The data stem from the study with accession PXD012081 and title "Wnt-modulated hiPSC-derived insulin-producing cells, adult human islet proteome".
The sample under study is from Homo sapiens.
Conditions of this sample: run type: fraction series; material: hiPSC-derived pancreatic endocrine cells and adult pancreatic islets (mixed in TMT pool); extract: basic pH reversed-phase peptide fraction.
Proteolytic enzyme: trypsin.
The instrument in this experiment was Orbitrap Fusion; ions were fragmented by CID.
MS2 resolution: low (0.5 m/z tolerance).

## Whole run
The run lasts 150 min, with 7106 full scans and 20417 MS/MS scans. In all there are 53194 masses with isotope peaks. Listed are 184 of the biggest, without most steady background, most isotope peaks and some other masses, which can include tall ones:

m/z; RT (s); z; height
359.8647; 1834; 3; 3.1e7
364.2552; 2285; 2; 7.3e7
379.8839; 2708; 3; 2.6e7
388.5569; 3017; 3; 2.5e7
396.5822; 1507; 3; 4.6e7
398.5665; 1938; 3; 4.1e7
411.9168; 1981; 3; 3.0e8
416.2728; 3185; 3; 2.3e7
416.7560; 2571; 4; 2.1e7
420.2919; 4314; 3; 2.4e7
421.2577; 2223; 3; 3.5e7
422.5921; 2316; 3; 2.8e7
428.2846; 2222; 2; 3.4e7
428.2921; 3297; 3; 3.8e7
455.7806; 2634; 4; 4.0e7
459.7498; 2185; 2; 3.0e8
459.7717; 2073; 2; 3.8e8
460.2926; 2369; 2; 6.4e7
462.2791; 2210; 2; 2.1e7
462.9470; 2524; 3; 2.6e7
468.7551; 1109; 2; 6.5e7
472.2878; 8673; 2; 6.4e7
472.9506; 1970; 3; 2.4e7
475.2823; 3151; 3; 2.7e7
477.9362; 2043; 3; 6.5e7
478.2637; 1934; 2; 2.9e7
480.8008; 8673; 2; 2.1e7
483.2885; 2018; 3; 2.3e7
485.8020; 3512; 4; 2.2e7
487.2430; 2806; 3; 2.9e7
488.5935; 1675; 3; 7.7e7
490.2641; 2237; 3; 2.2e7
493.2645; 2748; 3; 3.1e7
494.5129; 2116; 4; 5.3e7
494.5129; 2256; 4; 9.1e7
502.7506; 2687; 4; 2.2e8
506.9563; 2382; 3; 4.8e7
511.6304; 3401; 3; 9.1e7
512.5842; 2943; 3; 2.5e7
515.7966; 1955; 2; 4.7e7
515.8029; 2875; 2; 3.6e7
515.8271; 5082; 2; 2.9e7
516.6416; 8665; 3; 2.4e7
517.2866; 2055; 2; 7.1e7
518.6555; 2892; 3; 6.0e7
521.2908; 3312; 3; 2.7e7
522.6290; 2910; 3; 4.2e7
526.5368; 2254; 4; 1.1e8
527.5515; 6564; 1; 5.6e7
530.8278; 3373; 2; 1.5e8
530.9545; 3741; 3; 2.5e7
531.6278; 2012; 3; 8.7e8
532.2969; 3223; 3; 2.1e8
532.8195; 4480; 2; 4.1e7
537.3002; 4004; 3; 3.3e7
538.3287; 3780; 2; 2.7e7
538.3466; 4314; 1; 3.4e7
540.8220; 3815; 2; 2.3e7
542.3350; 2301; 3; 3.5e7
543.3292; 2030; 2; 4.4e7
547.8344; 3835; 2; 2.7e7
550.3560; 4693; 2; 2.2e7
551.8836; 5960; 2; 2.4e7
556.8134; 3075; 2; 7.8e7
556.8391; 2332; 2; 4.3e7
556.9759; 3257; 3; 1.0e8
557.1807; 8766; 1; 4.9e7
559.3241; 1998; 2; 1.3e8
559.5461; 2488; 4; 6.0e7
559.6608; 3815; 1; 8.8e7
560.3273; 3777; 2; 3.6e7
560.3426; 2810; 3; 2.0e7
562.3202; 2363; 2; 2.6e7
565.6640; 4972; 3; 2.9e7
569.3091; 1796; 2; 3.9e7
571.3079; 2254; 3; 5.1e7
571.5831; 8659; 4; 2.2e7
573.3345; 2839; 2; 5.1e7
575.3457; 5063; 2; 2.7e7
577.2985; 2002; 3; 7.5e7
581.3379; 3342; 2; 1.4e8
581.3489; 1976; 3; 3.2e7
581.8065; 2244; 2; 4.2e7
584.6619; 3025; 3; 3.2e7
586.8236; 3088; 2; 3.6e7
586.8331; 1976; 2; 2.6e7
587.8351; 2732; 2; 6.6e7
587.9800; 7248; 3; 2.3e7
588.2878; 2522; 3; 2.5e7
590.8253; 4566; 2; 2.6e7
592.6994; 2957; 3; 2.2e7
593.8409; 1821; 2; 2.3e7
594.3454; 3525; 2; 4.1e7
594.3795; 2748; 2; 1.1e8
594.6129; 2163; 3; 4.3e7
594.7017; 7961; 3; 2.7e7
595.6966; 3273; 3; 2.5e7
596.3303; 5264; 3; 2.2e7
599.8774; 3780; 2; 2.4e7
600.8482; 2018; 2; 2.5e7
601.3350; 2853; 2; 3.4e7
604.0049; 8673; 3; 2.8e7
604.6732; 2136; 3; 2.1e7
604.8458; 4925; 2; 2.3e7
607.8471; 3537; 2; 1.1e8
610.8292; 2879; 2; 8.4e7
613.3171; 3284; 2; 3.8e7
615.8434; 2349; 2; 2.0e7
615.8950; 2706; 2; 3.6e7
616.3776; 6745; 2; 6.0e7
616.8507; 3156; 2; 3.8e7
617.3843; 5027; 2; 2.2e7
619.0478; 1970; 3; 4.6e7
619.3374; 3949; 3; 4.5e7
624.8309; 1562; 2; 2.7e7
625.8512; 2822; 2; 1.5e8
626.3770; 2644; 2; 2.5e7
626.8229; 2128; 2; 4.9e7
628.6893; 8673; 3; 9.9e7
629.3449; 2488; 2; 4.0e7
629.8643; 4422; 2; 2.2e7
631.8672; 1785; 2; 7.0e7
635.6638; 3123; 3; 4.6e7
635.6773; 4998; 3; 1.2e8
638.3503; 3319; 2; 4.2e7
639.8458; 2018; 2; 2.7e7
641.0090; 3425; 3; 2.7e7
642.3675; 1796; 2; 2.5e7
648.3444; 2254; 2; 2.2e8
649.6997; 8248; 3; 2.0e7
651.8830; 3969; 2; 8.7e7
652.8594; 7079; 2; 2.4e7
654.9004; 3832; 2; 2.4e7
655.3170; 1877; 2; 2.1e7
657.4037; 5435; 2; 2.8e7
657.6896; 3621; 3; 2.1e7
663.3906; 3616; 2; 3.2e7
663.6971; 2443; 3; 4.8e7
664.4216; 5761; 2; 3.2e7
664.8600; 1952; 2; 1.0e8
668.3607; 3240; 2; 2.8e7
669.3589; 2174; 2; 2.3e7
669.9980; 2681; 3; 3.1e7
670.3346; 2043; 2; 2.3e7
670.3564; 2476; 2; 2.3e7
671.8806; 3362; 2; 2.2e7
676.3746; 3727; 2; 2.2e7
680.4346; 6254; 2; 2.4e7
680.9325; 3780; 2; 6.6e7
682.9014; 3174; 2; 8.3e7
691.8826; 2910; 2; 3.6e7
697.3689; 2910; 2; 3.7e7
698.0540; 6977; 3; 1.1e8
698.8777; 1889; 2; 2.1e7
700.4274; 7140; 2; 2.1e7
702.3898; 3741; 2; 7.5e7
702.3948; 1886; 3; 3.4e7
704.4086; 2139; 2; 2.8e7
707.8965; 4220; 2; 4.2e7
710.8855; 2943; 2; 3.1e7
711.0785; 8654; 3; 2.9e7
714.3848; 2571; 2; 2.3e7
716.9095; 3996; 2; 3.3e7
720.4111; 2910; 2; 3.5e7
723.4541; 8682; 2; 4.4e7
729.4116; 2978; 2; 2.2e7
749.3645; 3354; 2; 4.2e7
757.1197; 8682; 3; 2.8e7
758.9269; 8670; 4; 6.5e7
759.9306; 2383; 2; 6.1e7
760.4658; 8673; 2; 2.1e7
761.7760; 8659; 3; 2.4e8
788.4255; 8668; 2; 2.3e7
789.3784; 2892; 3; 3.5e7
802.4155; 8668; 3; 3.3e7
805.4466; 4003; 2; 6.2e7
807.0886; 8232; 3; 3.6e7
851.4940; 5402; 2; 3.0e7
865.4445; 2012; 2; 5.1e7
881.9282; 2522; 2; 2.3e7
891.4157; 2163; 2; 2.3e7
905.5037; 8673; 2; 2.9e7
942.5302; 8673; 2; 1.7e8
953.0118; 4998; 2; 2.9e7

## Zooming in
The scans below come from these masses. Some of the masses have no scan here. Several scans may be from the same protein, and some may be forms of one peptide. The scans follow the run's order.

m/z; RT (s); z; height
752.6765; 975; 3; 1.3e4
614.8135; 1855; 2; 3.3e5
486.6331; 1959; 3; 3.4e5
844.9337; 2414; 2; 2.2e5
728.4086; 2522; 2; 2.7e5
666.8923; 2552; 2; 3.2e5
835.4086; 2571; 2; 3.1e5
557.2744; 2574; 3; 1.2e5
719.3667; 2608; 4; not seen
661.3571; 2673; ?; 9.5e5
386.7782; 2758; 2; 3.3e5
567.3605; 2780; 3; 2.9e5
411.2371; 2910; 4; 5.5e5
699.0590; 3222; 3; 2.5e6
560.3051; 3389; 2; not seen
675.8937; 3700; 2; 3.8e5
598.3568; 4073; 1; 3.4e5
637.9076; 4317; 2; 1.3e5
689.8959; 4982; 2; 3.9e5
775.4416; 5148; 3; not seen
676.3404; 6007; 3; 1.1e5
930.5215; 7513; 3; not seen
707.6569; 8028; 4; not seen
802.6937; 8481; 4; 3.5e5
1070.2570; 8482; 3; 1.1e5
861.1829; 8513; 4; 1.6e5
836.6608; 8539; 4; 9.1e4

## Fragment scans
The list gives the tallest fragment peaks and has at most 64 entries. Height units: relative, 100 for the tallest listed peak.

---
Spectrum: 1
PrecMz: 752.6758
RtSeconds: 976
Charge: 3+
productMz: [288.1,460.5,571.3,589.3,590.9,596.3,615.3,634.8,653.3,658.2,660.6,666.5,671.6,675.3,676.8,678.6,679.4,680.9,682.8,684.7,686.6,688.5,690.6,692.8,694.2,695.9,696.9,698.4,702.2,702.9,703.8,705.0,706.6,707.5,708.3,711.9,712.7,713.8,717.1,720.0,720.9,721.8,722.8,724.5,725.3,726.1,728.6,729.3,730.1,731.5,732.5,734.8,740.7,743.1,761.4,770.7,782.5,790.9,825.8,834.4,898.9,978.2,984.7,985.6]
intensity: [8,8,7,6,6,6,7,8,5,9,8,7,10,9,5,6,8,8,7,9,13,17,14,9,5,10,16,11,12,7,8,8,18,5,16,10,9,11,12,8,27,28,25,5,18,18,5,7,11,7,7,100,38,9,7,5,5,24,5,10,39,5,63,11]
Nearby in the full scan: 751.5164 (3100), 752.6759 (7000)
Labelled peaks: 288.1 y3; 571.3 y6-H2O; 589.3 y6; 658.2 y7-H2O; 696.9 b9++; 740.7 b10++; 790.9 b11++; 834.4 b12++; 898.9 b13++; 978.2 y10; 984.7 b15++
Proposed sequence: [TMT6plex]-DSDK[TMT6plex]EGTSNSTSEDGPGD [probable]
From: Core histone macro-H2A.2 (MACROH2A2, Q9P0M6)

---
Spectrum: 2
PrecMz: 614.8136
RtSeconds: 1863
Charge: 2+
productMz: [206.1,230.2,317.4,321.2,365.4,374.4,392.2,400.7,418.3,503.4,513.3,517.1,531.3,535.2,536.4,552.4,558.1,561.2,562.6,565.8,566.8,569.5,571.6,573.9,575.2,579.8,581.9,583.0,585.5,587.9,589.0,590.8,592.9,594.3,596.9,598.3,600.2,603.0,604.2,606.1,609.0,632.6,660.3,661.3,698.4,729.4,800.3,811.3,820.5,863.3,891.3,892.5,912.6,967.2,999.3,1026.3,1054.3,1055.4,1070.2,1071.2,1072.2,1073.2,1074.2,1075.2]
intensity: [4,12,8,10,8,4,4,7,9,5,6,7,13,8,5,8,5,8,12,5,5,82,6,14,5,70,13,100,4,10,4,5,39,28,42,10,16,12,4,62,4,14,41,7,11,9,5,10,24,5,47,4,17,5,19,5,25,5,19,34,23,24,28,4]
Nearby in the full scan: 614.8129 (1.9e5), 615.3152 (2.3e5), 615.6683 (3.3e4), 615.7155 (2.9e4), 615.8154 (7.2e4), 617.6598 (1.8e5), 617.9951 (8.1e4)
Labelled peaks: 317.4 b1; 321.2 y2-NH3; 392.2 y3-NH3; 418.3 b2; 503.4 a3; 513.3 b3-H2O; 531.3 b3; 569.5 y4; 606.1 parent-H2O++; 660.3 b4; 661.3 b4 13C; 698.4 y5; 811.3 y6; 820.5 b5; 891.3 b6; 912.6 y7
Proposed sequence: [TMT6plex]-STLEC[Carbamidomethyl]AYR [confident]
From: Nonsense-mediated mRNA decay factor SMG5 (SMG5, Q9UPR3)

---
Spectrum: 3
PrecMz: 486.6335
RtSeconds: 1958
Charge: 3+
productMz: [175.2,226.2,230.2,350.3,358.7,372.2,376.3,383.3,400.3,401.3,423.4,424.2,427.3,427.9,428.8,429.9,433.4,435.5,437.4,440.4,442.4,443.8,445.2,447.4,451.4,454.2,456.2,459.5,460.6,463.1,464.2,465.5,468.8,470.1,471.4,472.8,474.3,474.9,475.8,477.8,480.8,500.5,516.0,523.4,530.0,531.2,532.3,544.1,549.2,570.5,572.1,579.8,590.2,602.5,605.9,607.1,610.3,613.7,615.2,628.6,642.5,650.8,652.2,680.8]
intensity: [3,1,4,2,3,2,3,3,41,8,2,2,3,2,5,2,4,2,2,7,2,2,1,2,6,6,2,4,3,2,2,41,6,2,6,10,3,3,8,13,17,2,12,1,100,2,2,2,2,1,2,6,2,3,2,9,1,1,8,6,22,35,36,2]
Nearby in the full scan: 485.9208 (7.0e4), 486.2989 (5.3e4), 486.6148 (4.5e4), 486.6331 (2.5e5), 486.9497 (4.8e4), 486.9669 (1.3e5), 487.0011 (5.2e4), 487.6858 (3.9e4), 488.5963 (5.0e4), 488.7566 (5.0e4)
Labelled peaks: 175.2 y1; 400.3 y4; 401.3 y4 13C; 443.8 y6++; 465.5 b5++; 480.8 parent-H2O+++; 530.0 b6++; 607.1 b8++; 642.5 b9++
Proposed sequence: [TMT6plex]-AASLK[TMT6plex]EPGAR [probable]
From: Bargin (BARGIN, Q6ZT62) (or a close relative)

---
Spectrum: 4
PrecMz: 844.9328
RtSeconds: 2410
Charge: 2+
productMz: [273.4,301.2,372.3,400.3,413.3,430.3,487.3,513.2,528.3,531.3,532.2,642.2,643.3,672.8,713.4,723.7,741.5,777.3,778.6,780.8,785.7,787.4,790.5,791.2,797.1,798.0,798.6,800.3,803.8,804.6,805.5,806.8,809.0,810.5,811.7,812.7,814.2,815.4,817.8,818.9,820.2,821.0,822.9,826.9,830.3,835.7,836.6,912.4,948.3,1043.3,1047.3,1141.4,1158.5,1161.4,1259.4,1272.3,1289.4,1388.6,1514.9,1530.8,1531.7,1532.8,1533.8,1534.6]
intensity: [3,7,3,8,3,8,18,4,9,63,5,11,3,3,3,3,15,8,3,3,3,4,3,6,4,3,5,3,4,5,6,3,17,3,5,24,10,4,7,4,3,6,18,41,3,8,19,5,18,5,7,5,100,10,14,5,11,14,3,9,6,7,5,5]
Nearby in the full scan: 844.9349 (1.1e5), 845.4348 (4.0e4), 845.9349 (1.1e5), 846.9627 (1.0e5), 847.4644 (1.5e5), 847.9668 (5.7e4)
Labelled peaks: 301.2 b1; 372.3 a2; 400.3 b2; 430.3 y4; 513.2 y5-H2O; 528.3 b3; 531.3 y5; 532.2 y5 13C; 642.2 b4; 643.3 b4 13C; 713.4 a5; 741.5 b5; 777.3 y7; 912.4 b7; 948.3 y9; 1043.3 b8; 1047.3 y10; 1141.4 b9-NH3; 1158.5 b9; 1161.4 y11; 1259.4 b10; 1289.4 y12; 1388.6 y13
Proposed sequence: [TMT6plex]-AVQNVGNMDTPASR [confident]
From: Ras GTPase-activating protein 4 (RASA4, O43374) (or a close relative)

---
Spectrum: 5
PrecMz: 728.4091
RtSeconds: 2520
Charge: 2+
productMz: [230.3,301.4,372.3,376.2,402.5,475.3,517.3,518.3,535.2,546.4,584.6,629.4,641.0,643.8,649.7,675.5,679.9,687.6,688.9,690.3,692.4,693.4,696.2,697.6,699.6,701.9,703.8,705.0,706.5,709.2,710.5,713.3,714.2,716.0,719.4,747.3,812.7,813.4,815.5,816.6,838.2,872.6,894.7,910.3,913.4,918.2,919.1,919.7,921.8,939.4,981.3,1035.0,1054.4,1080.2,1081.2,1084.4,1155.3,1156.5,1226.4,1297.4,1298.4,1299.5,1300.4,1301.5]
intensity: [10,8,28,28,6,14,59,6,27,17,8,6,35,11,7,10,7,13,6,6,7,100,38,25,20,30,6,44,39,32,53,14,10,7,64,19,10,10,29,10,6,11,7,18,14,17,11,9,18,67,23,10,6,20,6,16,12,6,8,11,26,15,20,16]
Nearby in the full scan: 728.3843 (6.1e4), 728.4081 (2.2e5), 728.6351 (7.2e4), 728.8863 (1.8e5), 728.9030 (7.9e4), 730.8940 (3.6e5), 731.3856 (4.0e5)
Labelled peaks: 376.2 y1; 475.3 y2; 517.3 b3; 518.3 b3 13C; 546.4 y3; 692.4 y4-NH3; 709.2 y4; 719.4 parent-H2O++; 747.3 b5; 838.2 y5; 910.3 b6; 939.4 y6; 981.3 b7; 1054.4 y7; 1080.2 b8; 1081.2 b8 13C; 1155.3 y8; 1156.5 y8 13C
Proposed sequence: [TMT6plex]-ATDTEYAVK[TMT6plex] [confident]
From: Ribosomal protein S6 kinase alpha-2 (RPS6KA2, Q15349)

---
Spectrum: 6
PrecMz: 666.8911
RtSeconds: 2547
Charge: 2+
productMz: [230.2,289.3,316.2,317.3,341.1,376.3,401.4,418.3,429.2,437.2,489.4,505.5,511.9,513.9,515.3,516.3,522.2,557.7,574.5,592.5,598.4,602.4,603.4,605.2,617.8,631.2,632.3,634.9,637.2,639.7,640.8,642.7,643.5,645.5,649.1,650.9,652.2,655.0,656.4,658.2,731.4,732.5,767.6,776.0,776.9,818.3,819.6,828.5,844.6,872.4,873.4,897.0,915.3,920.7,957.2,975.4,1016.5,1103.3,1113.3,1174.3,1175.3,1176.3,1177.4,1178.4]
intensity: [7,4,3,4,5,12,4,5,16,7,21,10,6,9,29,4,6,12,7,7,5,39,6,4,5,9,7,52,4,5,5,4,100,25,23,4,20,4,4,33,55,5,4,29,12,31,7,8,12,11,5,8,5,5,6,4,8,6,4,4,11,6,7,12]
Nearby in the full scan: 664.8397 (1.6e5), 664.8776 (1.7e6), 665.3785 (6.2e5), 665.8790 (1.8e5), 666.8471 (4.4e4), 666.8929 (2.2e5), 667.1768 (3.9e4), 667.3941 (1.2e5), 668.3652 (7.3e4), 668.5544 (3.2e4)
Labelled peaks: 289.3 a1; 317.3 b1; 376.3 y1; 418.3 b2; 489.4 b3; 505.5 y2; 574.5 a4; 602.4 b4; 603.4 b4 13C; 658.2 parent-H2O++; 731.4 y4; 732.5 y4 13C; 828.5 b6; 844.6 y5
Proposed sequence: [TMT6plex]-STALPEEK[TMT6plex] [confident]
From: Capping protein-inhibiting regulator of actin dynamics (CRACD, Q6ZU35)

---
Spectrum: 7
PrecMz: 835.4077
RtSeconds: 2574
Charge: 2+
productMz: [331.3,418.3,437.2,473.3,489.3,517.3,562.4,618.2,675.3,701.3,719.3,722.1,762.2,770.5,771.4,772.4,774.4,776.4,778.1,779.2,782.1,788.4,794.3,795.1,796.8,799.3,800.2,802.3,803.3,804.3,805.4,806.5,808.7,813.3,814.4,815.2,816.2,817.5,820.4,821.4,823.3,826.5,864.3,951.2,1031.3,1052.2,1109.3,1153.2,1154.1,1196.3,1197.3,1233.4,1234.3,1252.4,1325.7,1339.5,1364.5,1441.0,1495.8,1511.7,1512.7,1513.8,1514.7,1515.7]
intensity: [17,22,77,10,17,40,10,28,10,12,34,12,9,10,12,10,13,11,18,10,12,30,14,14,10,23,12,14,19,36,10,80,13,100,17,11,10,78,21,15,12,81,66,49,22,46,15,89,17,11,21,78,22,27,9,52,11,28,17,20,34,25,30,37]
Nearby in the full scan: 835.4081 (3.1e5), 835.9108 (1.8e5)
Labelled peaks: 331.3 b1; 418.3 b2; 437.2 y3; 489.3 a3; 517.3 b3; 618.2 b4; 701.3 b5-H2O; 719.3 b5; 788.4 b6-H2O; 806.5 b6; 826.5 parent-H2O++; 864.3 y7; 951.2 y8; 1031.3 b8; 1052.2 y9; 1153.2 y10; 1154.1 y10 13C; 1233.4 b10; 1234.3 b10 13C; 1252.4 y11; 1339.5 y12; 1364.5 b11; 1495.8 b12
Proposed sequence: [TMT6plex]-TSVTTSPQSDMMR [confident]
From: Germinal-center associated nuclear protein (MCM3AP, O60318)

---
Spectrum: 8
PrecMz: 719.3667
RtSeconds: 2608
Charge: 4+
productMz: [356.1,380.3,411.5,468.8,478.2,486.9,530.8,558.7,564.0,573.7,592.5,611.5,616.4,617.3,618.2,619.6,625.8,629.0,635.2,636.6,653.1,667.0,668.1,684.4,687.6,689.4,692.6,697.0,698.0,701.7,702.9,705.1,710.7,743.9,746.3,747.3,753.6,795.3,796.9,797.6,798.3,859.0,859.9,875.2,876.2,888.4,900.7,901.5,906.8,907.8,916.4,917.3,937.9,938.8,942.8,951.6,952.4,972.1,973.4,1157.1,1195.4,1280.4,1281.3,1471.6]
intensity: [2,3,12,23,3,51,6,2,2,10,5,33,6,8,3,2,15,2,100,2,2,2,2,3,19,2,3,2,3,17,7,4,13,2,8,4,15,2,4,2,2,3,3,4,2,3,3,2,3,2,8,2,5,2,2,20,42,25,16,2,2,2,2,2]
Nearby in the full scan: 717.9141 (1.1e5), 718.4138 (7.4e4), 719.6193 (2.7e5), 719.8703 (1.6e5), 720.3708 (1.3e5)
Labelled peaks: 380.3 b3++; 486.9 y8++; 611.5 b13+++; 617.3 y5; 618.2 y5 13C; 635.2 b14+++; 710.7 b16+++; 746.3 y6; 747.3 y6 13C; 753.6 b17+++; 795.3 b9++; 875.2 y7; 876.2 y7 13C; 916.4 b13++; 952.4 b14++; 972.1 y8; 1471.6 y15
Proposed sequence: [TMT6plex]-GK[TMT6plex]DK[TMT6plex]DGDGEGAGGAPEEMPVDR [confident]
From: Retinoic acid receptor RXR-beta (RXRB, P28702)

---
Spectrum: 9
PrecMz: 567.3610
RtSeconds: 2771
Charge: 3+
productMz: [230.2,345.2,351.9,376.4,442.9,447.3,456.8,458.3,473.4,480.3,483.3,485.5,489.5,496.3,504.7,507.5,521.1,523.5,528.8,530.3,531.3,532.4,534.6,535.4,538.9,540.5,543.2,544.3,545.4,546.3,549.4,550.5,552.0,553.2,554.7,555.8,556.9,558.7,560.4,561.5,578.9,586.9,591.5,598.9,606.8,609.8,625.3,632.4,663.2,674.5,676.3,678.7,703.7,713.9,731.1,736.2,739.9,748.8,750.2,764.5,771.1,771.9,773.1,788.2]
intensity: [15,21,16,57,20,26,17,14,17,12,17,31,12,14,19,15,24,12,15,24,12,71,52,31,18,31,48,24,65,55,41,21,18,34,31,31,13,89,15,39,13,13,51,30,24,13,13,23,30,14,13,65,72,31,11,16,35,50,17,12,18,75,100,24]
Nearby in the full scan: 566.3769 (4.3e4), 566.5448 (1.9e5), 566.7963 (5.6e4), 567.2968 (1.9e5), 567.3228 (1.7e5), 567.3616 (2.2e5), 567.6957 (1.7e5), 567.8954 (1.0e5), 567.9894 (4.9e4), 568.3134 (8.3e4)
Labelled peaks: 345.2 b1; 351.9 b2++; 376.4 y1; 456.8 b4++; 485.5 b5++; 561.5 parent-H2O+++; 598.9 b7++; 632.4 y3; 663.2 b8++; 674.5 a2; 678.7 y8++
Proposed sequence: [TMT6plex]-DK[TMT6plex]PLGVQQK[TMT6plex] [likely]
From: DNA polymerase iota (POLI, Q9UNA4), if the peptide is right

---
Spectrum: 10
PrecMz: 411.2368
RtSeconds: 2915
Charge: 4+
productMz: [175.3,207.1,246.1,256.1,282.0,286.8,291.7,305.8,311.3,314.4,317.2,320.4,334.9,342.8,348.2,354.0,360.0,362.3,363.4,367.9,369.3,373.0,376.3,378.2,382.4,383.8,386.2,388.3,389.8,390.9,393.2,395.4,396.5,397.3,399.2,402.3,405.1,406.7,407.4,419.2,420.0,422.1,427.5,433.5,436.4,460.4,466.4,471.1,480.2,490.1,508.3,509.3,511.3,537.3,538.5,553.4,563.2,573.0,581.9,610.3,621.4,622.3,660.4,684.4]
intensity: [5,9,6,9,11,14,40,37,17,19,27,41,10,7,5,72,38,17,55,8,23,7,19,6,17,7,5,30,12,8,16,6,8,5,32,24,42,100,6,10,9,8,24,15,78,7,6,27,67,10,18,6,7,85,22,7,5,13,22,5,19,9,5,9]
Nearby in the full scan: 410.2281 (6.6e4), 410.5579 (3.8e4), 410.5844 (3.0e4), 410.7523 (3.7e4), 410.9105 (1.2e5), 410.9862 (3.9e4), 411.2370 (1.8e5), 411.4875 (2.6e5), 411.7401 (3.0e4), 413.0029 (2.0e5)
Labelled peaks: 175.3 y1; 246.1 y2; 317.2 y3; 342.8 y6++; 367.9 b2++; 386.2 y7++; 406.7 parent-H2O++++; 436.4 b3++; 480.2 y4; 537.3 y5; 553.4 b5++; 573.0 b6-H2O++; 581.9 b6++; 684.4 y6
Proposed sequence: [TMT6plex]-K[TMT6plex]FHSFGYAAR [confident]
From: Heat shock 70 kDa protein 12A (HSPA12A, O43301)

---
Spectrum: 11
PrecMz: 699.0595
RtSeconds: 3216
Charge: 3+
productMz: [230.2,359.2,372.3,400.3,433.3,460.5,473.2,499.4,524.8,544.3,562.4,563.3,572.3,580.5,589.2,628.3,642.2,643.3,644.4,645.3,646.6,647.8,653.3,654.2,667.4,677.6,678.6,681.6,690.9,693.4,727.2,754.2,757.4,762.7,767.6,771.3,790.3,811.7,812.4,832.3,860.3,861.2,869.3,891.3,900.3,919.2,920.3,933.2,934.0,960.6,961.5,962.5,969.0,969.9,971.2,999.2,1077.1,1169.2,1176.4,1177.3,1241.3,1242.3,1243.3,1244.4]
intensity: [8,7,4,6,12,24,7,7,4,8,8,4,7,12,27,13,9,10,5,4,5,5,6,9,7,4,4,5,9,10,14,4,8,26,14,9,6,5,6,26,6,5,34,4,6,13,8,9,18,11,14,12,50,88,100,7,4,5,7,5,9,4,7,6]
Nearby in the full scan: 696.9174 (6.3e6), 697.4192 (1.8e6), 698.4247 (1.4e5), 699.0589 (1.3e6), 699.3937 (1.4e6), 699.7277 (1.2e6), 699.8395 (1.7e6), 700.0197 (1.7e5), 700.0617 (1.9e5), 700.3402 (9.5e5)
Labelled peaks: 433.3 y2; 460.5 b6++ or y4++; 473.2 b2; 562.4 y3; 563.3 y3 13C; 572.3 b3; 589.2 y6++ or b8++; 643.3 b4; 644.4 b4 13C; 653.3 y7++; 727.2 y8++; 762.7 y9++; 767.6 b9++; 790.3 b5; 832.3 b10++; 869.3 y11++; 919.2 b6 or y4
Proposed sequence: [TMT6plex]-ENVAFEQEK[TMT6plex]EGK[TMT6plex] [confident]
From: Serine beta-lactamase-like protein LACTB, mitochondrial (LACTB, P83111)

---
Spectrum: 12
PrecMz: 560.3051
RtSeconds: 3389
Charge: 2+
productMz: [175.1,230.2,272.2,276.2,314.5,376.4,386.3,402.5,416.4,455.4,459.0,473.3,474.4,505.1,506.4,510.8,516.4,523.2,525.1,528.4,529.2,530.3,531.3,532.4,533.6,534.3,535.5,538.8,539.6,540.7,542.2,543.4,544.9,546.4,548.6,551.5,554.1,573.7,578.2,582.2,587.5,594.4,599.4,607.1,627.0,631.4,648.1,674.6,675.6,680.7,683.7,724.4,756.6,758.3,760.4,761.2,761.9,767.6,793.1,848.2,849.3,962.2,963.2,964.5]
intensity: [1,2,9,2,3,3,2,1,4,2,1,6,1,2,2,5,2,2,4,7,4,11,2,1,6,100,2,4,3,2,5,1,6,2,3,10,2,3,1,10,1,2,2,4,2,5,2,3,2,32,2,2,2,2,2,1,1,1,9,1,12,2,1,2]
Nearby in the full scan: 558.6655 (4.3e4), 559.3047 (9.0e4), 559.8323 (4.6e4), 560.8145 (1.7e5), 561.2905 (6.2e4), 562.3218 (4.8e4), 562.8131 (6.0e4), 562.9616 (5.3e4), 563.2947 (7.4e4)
Labelled peaks: -
Proposed sequence: none found

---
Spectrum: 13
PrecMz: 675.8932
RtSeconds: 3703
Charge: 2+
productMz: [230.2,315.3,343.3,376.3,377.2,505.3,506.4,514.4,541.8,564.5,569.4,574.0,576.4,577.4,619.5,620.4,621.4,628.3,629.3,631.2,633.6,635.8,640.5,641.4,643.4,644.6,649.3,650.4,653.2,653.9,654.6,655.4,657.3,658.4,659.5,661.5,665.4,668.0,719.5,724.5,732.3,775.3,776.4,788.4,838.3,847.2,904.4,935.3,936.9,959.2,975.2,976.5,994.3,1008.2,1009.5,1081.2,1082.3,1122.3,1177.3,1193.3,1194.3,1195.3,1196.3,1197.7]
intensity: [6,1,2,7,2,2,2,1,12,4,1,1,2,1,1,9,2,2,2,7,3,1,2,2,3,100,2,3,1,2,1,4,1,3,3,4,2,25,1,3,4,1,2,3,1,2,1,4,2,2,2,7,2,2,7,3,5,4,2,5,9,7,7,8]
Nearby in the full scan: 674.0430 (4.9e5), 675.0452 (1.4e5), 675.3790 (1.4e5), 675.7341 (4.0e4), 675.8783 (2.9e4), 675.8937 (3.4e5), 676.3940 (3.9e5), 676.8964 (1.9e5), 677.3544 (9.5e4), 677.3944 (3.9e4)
Labelled peaks: 343.3 b1; 376.3 y1; 377.2 y1 13C; 505.3 y2; 576.4 y3
Proposed sequence: [TMT6plex]-LGNNFAEK[TMT6plex] [probable]
From: Neuronal vesicle trafficking-associated protein 1 (NSG1, P42857)

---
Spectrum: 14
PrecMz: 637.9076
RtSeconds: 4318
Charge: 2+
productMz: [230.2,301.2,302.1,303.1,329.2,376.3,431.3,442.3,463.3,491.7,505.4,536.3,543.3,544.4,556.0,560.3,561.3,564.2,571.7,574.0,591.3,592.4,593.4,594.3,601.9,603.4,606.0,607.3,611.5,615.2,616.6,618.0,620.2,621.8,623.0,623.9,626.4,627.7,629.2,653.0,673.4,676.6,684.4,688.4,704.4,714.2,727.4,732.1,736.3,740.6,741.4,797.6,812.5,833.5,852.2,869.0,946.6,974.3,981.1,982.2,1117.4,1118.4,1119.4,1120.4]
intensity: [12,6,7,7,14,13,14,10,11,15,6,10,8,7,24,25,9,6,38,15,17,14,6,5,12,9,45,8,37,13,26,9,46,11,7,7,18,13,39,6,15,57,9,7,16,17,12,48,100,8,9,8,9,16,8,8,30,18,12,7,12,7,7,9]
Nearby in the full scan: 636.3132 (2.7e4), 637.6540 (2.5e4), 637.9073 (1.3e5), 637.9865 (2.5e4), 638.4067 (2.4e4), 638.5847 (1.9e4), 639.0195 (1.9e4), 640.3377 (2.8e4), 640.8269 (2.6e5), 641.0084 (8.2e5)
Labelled peaks: 301.2 a1; 329.2 b1; 376.3 y1; 442.3 b2; 463.3 y2; 543.3 a3; 591.3 y3; 629.2 parent-H2O++; 684.4 b4; 704.4 y4; 812.5 b5; 833.5 y5; 946.6 y6
Proposed sequence: [TMT6plex]-VIEIQSK[TMT6plex] [confident]
From: Histone deacetylase 5 (HDAC5, Q9UQL6)

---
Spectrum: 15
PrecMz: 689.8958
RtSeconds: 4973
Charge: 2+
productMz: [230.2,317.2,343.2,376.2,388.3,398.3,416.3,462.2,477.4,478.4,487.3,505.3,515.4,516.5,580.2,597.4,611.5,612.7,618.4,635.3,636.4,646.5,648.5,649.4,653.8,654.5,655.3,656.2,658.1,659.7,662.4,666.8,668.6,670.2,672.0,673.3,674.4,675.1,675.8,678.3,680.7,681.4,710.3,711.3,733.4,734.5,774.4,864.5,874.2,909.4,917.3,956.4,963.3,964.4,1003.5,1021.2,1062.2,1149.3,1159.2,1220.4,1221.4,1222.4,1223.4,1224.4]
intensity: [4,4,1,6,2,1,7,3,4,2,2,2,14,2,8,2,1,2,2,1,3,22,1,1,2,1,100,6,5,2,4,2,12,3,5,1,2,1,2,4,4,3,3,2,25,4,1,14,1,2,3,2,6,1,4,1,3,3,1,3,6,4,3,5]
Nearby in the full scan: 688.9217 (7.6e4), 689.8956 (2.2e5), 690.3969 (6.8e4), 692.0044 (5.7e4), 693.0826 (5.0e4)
Labelled peaks: 317.2 b1; 376.2 y1; 388.3 a2; 398.3 b2-H2O; 416.3 b2; 505.3 y2; 515.4 b3; 516.5 b3 13C; 636.4 y3; 646.5 b4; 733.4 y4; 734.5 y4 13C; 864.5 y5; 1003.5 b7
Proposed sequence: [TMT6plex]-SVVMPMEK[TMT6plex] [confident]
From: Rab GTPase-binding effector protein 1 (RABEP1, Q15276)

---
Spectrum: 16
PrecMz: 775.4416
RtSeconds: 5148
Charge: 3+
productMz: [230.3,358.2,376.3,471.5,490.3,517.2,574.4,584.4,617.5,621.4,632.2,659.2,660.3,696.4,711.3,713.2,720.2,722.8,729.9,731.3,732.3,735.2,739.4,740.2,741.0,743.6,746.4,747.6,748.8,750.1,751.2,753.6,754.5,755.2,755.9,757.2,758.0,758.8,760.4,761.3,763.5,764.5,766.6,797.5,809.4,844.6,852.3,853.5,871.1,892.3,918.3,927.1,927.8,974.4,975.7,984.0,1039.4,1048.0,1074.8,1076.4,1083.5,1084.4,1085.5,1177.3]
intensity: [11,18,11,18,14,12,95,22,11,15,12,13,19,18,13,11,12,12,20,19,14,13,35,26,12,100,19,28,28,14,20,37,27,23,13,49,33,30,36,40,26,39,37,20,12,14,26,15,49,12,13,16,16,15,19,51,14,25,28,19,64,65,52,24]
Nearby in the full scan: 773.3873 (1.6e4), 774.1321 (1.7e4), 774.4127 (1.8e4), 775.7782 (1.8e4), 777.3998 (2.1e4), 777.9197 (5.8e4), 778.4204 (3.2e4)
Labelled peaks: 358.2 b1; 376.3 y1; 471.5 b2; 490.3 y2; 574.4 y6++; 584.4 b3; 632.2 y7++; 696.4 y8++; 731.3 b4; 797.5 y10++; 844.6 b11-H2O++; 853.5 b11++; 871.1 y11++; 918.3 b12++; 927.8 y12++; 984.0 y13++
Proposed sequence: [TMT6plex]-QLIFTTEDNGK[TMT6plex]ENK[TMT6plex] [confident]
From: Translin-associated protein X (TSNAX, Q99598)

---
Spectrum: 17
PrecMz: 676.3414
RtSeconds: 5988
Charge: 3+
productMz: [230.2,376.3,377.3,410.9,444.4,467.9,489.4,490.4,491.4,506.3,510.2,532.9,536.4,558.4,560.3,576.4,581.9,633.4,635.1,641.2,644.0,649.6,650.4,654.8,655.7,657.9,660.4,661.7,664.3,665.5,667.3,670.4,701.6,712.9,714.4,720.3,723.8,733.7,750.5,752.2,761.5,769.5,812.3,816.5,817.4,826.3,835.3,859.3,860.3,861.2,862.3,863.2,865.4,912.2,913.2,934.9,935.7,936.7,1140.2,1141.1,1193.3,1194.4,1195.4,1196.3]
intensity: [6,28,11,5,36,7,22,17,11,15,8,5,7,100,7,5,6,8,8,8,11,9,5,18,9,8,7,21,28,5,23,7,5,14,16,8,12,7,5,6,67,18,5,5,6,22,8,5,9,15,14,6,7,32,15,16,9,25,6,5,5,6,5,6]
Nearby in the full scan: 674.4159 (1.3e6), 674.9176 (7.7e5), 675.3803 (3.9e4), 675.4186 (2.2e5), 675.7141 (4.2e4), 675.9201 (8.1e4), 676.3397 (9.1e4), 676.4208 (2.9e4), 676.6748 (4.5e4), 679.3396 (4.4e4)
Labelled peaks: -
Proposed sequence: unassigned

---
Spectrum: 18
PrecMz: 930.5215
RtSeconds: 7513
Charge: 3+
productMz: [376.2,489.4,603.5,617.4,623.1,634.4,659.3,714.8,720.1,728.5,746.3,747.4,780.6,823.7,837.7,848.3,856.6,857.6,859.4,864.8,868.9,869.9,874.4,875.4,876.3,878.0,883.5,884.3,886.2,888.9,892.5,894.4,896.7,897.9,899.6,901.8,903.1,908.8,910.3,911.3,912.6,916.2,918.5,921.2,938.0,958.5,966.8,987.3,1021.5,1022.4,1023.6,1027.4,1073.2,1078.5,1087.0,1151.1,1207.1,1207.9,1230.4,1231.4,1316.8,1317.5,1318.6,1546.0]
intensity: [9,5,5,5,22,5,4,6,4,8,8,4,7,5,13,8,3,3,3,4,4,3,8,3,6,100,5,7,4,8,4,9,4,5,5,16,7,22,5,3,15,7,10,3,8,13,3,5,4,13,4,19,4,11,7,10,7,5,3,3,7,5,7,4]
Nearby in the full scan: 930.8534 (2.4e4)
Labelled peaks: 376.2 y1; 489.4 y2; 617.4 y3; 623.1 b7++; 746.3 y4; 747.4 y4 13C; 780.6 b10++; 837.7 b11++; 874.4 y5; 875.4 y5 13C; 901.8 b12++; 958.5 b13++; 1022.4 b14++; 1078.5 b15-NH3++ or b15-H2O++; 1087.0 b15++; 1151.1 b16++; 1230.4 y8; 1231.4 y8 13C
Proposed sequence: [TMT6plex]-EEGVK[TMT6plex]QDTTLNELQEQLK[TMT6plex] [confident]
From: Golgin subfamily A member 4 (GOLGA4, Q13439)

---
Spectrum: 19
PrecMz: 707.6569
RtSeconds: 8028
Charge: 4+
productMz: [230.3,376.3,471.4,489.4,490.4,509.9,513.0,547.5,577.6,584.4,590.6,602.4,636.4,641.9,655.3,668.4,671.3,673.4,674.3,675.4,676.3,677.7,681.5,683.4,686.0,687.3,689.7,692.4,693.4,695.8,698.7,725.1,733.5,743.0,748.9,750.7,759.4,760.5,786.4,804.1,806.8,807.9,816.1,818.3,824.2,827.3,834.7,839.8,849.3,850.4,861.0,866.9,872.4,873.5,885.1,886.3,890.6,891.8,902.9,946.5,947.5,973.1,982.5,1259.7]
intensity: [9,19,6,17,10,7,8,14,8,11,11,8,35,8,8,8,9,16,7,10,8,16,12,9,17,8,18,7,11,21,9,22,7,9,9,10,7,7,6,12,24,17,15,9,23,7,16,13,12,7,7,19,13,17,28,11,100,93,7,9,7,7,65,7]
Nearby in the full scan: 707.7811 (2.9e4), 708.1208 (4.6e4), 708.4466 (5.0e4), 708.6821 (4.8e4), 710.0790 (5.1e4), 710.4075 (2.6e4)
Labelled peaks: 376.3 y1; 471.4 b2; 513.0 y4++; 547.5 y7+++; 577.6 y5++; 584.4 b3; 590.6 y8+++; 641.9 y6++; 671.3 b4; 733.5 y2; 748.9 y12+++; 786.4 y13+++; 818.3 b14+++ or y14-H2O+++; 824.2 y14+++; 885.1 y8++; 902.9 b11++
Proposed sequence: [TMT6plex]-QLLSQMEEK[TMT6plex]EEQYK[TMT6plex]K[TMT6plex] [probable]
From: Golgin subfamily A member 4 (GOLGA4, Q13439)

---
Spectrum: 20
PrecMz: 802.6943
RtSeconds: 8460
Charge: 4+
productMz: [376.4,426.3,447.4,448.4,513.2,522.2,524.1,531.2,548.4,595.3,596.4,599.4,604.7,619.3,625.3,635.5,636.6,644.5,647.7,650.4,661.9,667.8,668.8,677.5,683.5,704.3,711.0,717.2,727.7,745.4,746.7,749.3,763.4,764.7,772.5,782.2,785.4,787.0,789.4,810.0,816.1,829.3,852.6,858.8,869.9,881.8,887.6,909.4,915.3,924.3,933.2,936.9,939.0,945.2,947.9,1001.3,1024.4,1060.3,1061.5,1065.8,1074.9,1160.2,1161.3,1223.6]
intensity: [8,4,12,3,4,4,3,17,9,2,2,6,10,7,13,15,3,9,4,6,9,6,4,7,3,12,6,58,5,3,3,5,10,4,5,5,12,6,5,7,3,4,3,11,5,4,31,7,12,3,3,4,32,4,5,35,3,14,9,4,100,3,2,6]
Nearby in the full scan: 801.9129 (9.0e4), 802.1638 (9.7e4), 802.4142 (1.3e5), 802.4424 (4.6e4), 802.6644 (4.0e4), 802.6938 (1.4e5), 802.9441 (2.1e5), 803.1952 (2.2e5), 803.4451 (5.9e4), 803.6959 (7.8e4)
Labelled peaks: 376.4 y1; 447.4 y2; 448.4 y2 13C; 531.2 y8++ or y3-NH3; 548.4 y3; 604.7 y9++; 635.5 y4; 636.6 y4 13C; 704.3 b9++; 763.4 y5; 785.4 b3 or b10++; 1001.3 b14++; 1074.9 b15++
Proposed sequence: [TMT6plex]-K[TMT6plex]TPQGPPEIYSDTQFPSLQSTAK[TMT6plex] [confident]
From: Protein CDV3 homolog (CDV3, Q9UKY7)

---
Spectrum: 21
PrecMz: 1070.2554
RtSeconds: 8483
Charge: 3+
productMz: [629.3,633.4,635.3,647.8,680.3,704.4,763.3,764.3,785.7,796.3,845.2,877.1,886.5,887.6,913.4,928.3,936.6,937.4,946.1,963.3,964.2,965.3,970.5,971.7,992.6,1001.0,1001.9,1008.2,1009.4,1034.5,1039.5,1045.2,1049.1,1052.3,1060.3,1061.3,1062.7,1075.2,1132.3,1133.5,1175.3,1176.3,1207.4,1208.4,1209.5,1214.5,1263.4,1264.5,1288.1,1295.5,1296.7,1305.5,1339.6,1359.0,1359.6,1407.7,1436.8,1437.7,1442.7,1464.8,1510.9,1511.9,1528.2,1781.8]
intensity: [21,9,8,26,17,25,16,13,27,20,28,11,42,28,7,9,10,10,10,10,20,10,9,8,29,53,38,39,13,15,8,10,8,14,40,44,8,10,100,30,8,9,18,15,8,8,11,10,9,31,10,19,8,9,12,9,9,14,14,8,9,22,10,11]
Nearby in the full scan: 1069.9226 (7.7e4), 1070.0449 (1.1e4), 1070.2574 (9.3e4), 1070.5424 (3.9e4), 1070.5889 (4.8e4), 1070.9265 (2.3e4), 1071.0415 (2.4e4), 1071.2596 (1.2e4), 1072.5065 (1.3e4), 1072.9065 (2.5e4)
Labelled peaks: 635.3 y4; 763.3 y5; 886.5 b12++; 913.4 b4; 963.3 y7; 970.5 b5; 1001.0 b14++; 1039.5 a6; 1060.3 y8; 1207.4 y9; 1208.4 y9 13C; 1407.7 b22-H2O++; 1436.8 y11
Proposed sequence: [TMT6plex]-K[TMT6plex]TPQGPPEIYSDTQFPSLQSTAK[TMT6plex] as its M+1 isotope [likely]; [TMT6plex]-K[TMT6plex]TPQ[Deamidated]GPPEIYSDTQFPSLQSTAK[TMT6plex] [unlikely]
From: Protein CDV3 homolog (CDV3, Q9UKY7), if the peptide is right

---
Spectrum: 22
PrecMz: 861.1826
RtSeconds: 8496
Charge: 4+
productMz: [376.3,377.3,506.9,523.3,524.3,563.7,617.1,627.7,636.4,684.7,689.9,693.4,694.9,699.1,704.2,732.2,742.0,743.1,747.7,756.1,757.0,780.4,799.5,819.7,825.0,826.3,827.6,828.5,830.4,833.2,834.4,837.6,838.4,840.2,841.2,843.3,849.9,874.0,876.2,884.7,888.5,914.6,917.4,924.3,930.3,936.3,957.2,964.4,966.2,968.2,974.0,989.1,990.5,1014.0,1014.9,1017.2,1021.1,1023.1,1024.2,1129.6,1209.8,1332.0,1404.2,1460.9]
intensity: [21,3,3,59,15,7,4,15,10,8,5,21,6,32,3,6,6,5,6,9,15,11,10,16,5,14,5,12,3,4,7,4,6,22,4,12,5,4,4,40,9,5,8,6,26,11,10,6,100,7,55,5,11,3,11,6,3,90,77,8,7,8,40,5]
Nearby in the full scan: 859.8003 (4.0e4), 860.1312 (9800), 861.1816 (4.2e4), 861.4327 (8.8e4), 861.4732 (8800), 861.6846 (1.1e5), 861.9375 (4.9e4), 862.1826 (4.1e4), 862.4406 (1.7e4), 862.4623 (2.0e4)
Labelled peaks: 376.3 y1; 377.3 y1 13C; 506.9 b6++; 523.3 y2; 524.3 y2 13C; 627.7 b8++; 636.4 y3; 684.7 b9++; 693.4 y4; 699.1 y10++; 742.0 b10++; 780.4 y5; 799.5 b11++; 884.7 b13++ or b4; 957.2 b14-H2O++; 966.2 b14++; 1014.9 b15-H2O++ or b15-NH3++; 1129.6 b17++; 1209.8 b18++
Proposed sequence: [TMT6plex]-AK[TMT6plex]PEGALQN[Deamidated]NDGLYDPDC[Carbamidomethyl]DESGLFK[TMT6plex] [unlikely]; [TMT6plex]-AK[TMT6plex]PEGALQNN[Deamidated]DGLYDPDC[Carbamidomethyl]DESGLFK[TMT6plex] [unlikely]; [TMT6plex]-AK[TMT6plex]PEGALQ[Deamidated]NNDGLYDPDC[Carbamidomethyl]DESGLFK[TMT6plex] [unlikely]
From: Epithelial cell adhesion molecule (EPCAM, P16422)

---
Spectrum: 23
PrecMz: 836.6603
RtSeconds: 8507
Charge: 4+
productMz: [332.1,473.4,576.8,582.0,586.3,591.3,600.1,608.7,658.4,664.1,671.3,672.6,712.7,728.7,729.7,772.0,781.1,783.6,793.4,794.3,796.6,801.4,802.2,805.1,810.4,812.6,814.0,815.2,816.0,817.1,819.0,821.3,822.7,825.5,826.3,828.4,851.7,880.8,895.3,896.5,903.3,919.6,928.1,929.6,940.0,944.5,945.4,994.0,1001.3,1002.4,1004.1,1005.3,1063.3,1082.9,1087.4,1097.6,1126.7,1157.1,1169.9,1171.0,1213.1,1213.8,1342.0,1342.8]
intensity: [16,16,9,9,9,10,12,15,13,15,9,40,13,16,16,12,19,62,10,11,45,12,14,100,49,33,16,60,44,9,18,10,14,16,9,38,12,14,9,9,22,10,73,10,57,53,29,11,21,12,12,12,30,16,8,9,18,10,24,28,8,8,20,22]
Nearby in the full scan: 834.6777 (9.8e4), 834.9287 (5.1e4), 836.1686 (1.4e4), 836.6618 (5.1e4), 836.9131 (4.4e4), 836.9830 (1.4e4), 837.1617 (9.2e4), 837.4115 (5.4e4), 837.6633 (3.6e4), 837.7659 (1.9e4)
Labelled peaks: 672.6 b9++; 781.1 b18+++; 793.4 y6; 919.6 b5; 944.5 y16++; 1001.3 y17++; 1004.1 b15++; 1082.9 y18++; 1169.9 y20++; 1171.0 b18++; 1213.1 y21++; 1342.0 y23++
Proposed sequence: [TMT6plex]-RFEPC[Carbamidomethyl]SSSYLPLRPSEGFPNYC[Carbamidomethyl]TPPR [probable]
From: Keratinocyte proline-rich protein (KPRP, Q5T749) (or a close relative), a common contaminant

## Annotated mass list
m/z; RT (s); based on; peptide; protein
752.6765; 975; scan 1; [TMT6plex]-DSDK[TMT6plex]EGTSNSTSEDGPGD; MACROH2A2
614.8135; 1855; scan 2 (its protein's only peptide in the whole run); [TMT6plex]-STLEC[Carbamidomethyl]AYR; SMG5 (rests on one peptide)
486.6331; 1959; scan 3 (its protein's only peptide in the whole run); [TMT6plex]-AASLK[TMT6plex]EPGAR; BARGIN (or a close relative) (rests on one peptide)
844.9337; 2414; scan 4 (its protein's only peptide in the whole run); [TMT6plex]-AVQNVGNMDTPASR; RASA4 (or a close relative) (rests on one peptide)
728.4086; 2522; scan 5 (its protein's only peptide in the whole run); [TMT6plex]-ATDTEYAVK[TMT6plex]; RPS6KA2 (rests on one peptide)
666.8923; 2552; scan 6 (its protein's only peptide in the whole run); [TMT6plex]-STALPEEK[TMT6plex]; CRACD (rests on one peptide)
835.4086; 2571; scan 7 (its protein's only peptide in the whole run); [TMT6plex]-TSVTTSPQSDMMR; MCM3AP (rests on one peptide)
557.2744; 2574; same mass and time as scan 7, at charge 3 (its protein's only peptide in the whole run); [TMT6plex]-TSVTTSPQSDMMR; MCM3AP (rests on one peptide)
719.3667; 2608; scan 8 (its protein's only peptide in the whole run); [TMT6plex]-GK[TMT6plex]DK[TMT6plex]DGDGEGAGGAPEEMPVDR; RXRB (rests on one peptide)
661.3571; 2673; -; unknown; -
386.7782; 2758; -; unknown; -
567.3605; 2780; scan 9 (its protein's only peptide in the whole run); [TMT6plex]-DK[TMT6plex]PLGVQQK[TMT6plex] (uncertain); POLI, if the peptide is right (rests on one peptide)
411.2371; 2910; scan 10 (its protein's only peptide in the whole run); [TMT6plex]-K[TMT6plex]FHSFGYAAR; HSPA12A (rests on one peptide)
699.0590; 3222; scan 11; [TMT6plex]-ENVAFEQEK[TMT6plex]EGK[TMT6plex]; LACTB
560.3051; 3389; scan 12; unknown; -
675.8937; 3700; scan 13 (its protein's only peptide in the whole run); [TMT6plex]-LGNNFAEK[TMT6plex]; NSG1 (rests on one peptide)
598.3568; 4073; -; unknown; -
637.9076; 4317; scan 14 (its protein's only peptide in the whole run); [TMT6plex]-VIEIQSK[TMT6plex]; HDAC5 (rests on one peptide)
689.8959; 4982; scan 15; [TMT6plex]-SVVMPMEK[TMT6plex]; RABEP1
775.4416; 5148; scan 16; [TMT6plex]-QLIFTTEDNGK[TMT6plex]ENK[TMT6plex]; TSNAX
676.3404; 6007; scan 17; unknown; -
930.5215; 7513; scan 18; [TMT6plex]-EEGVK[TMT6plex]QDTTLNELQEQLK[TMT6plex]; GOLGA4
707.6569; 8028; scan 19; [TMT6plex]-QLLSQMEEK[TMT6plex]EEQYK[TMT6plex]K[TMT6plex]; GOLGA4
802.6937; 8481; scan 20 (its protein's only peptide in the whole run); [TMT6plex]-K[TMT6plex]TPQGPPEIYSDTQFPSLQSTAK[TMT6plex]; CDV3 (rests on one peptide)
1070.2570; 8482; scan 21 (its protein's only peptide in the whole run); [TMT6plex]-K[TMT6plex]TPQGPPEIYSDTQFPSLQSTAK[TMT6plex] as its M+1 isotope (uncertain); CDV3, if the peptide is right (rests on one peptide)
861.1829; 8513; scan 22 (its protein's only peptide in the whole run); [TMT6plex]-AK[TMT6plex]PEGALQN[Deamidated]NDGLYDPDC[Carbamidomethyl]DESGLFK[TMT6plex] (site uncertain); EPCAM (rests on one peptide)
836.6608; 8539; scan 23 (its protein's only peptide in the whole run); [TMT6plex]-RFEPC[Carbamidomethyl]SSSYLPLRPSEGFPNYC[Carbamidomethyl]TPPR; KPRP (or a close relative), a contaminant (rests on one peptide)

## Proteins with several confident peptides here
- Scans 18 and 19: 2 peptides of Golgin subfamily A member 4 (GOLGA4, Q13439). These scans cover residues 1099-1116 and 1654-1668 of its 2230 residues.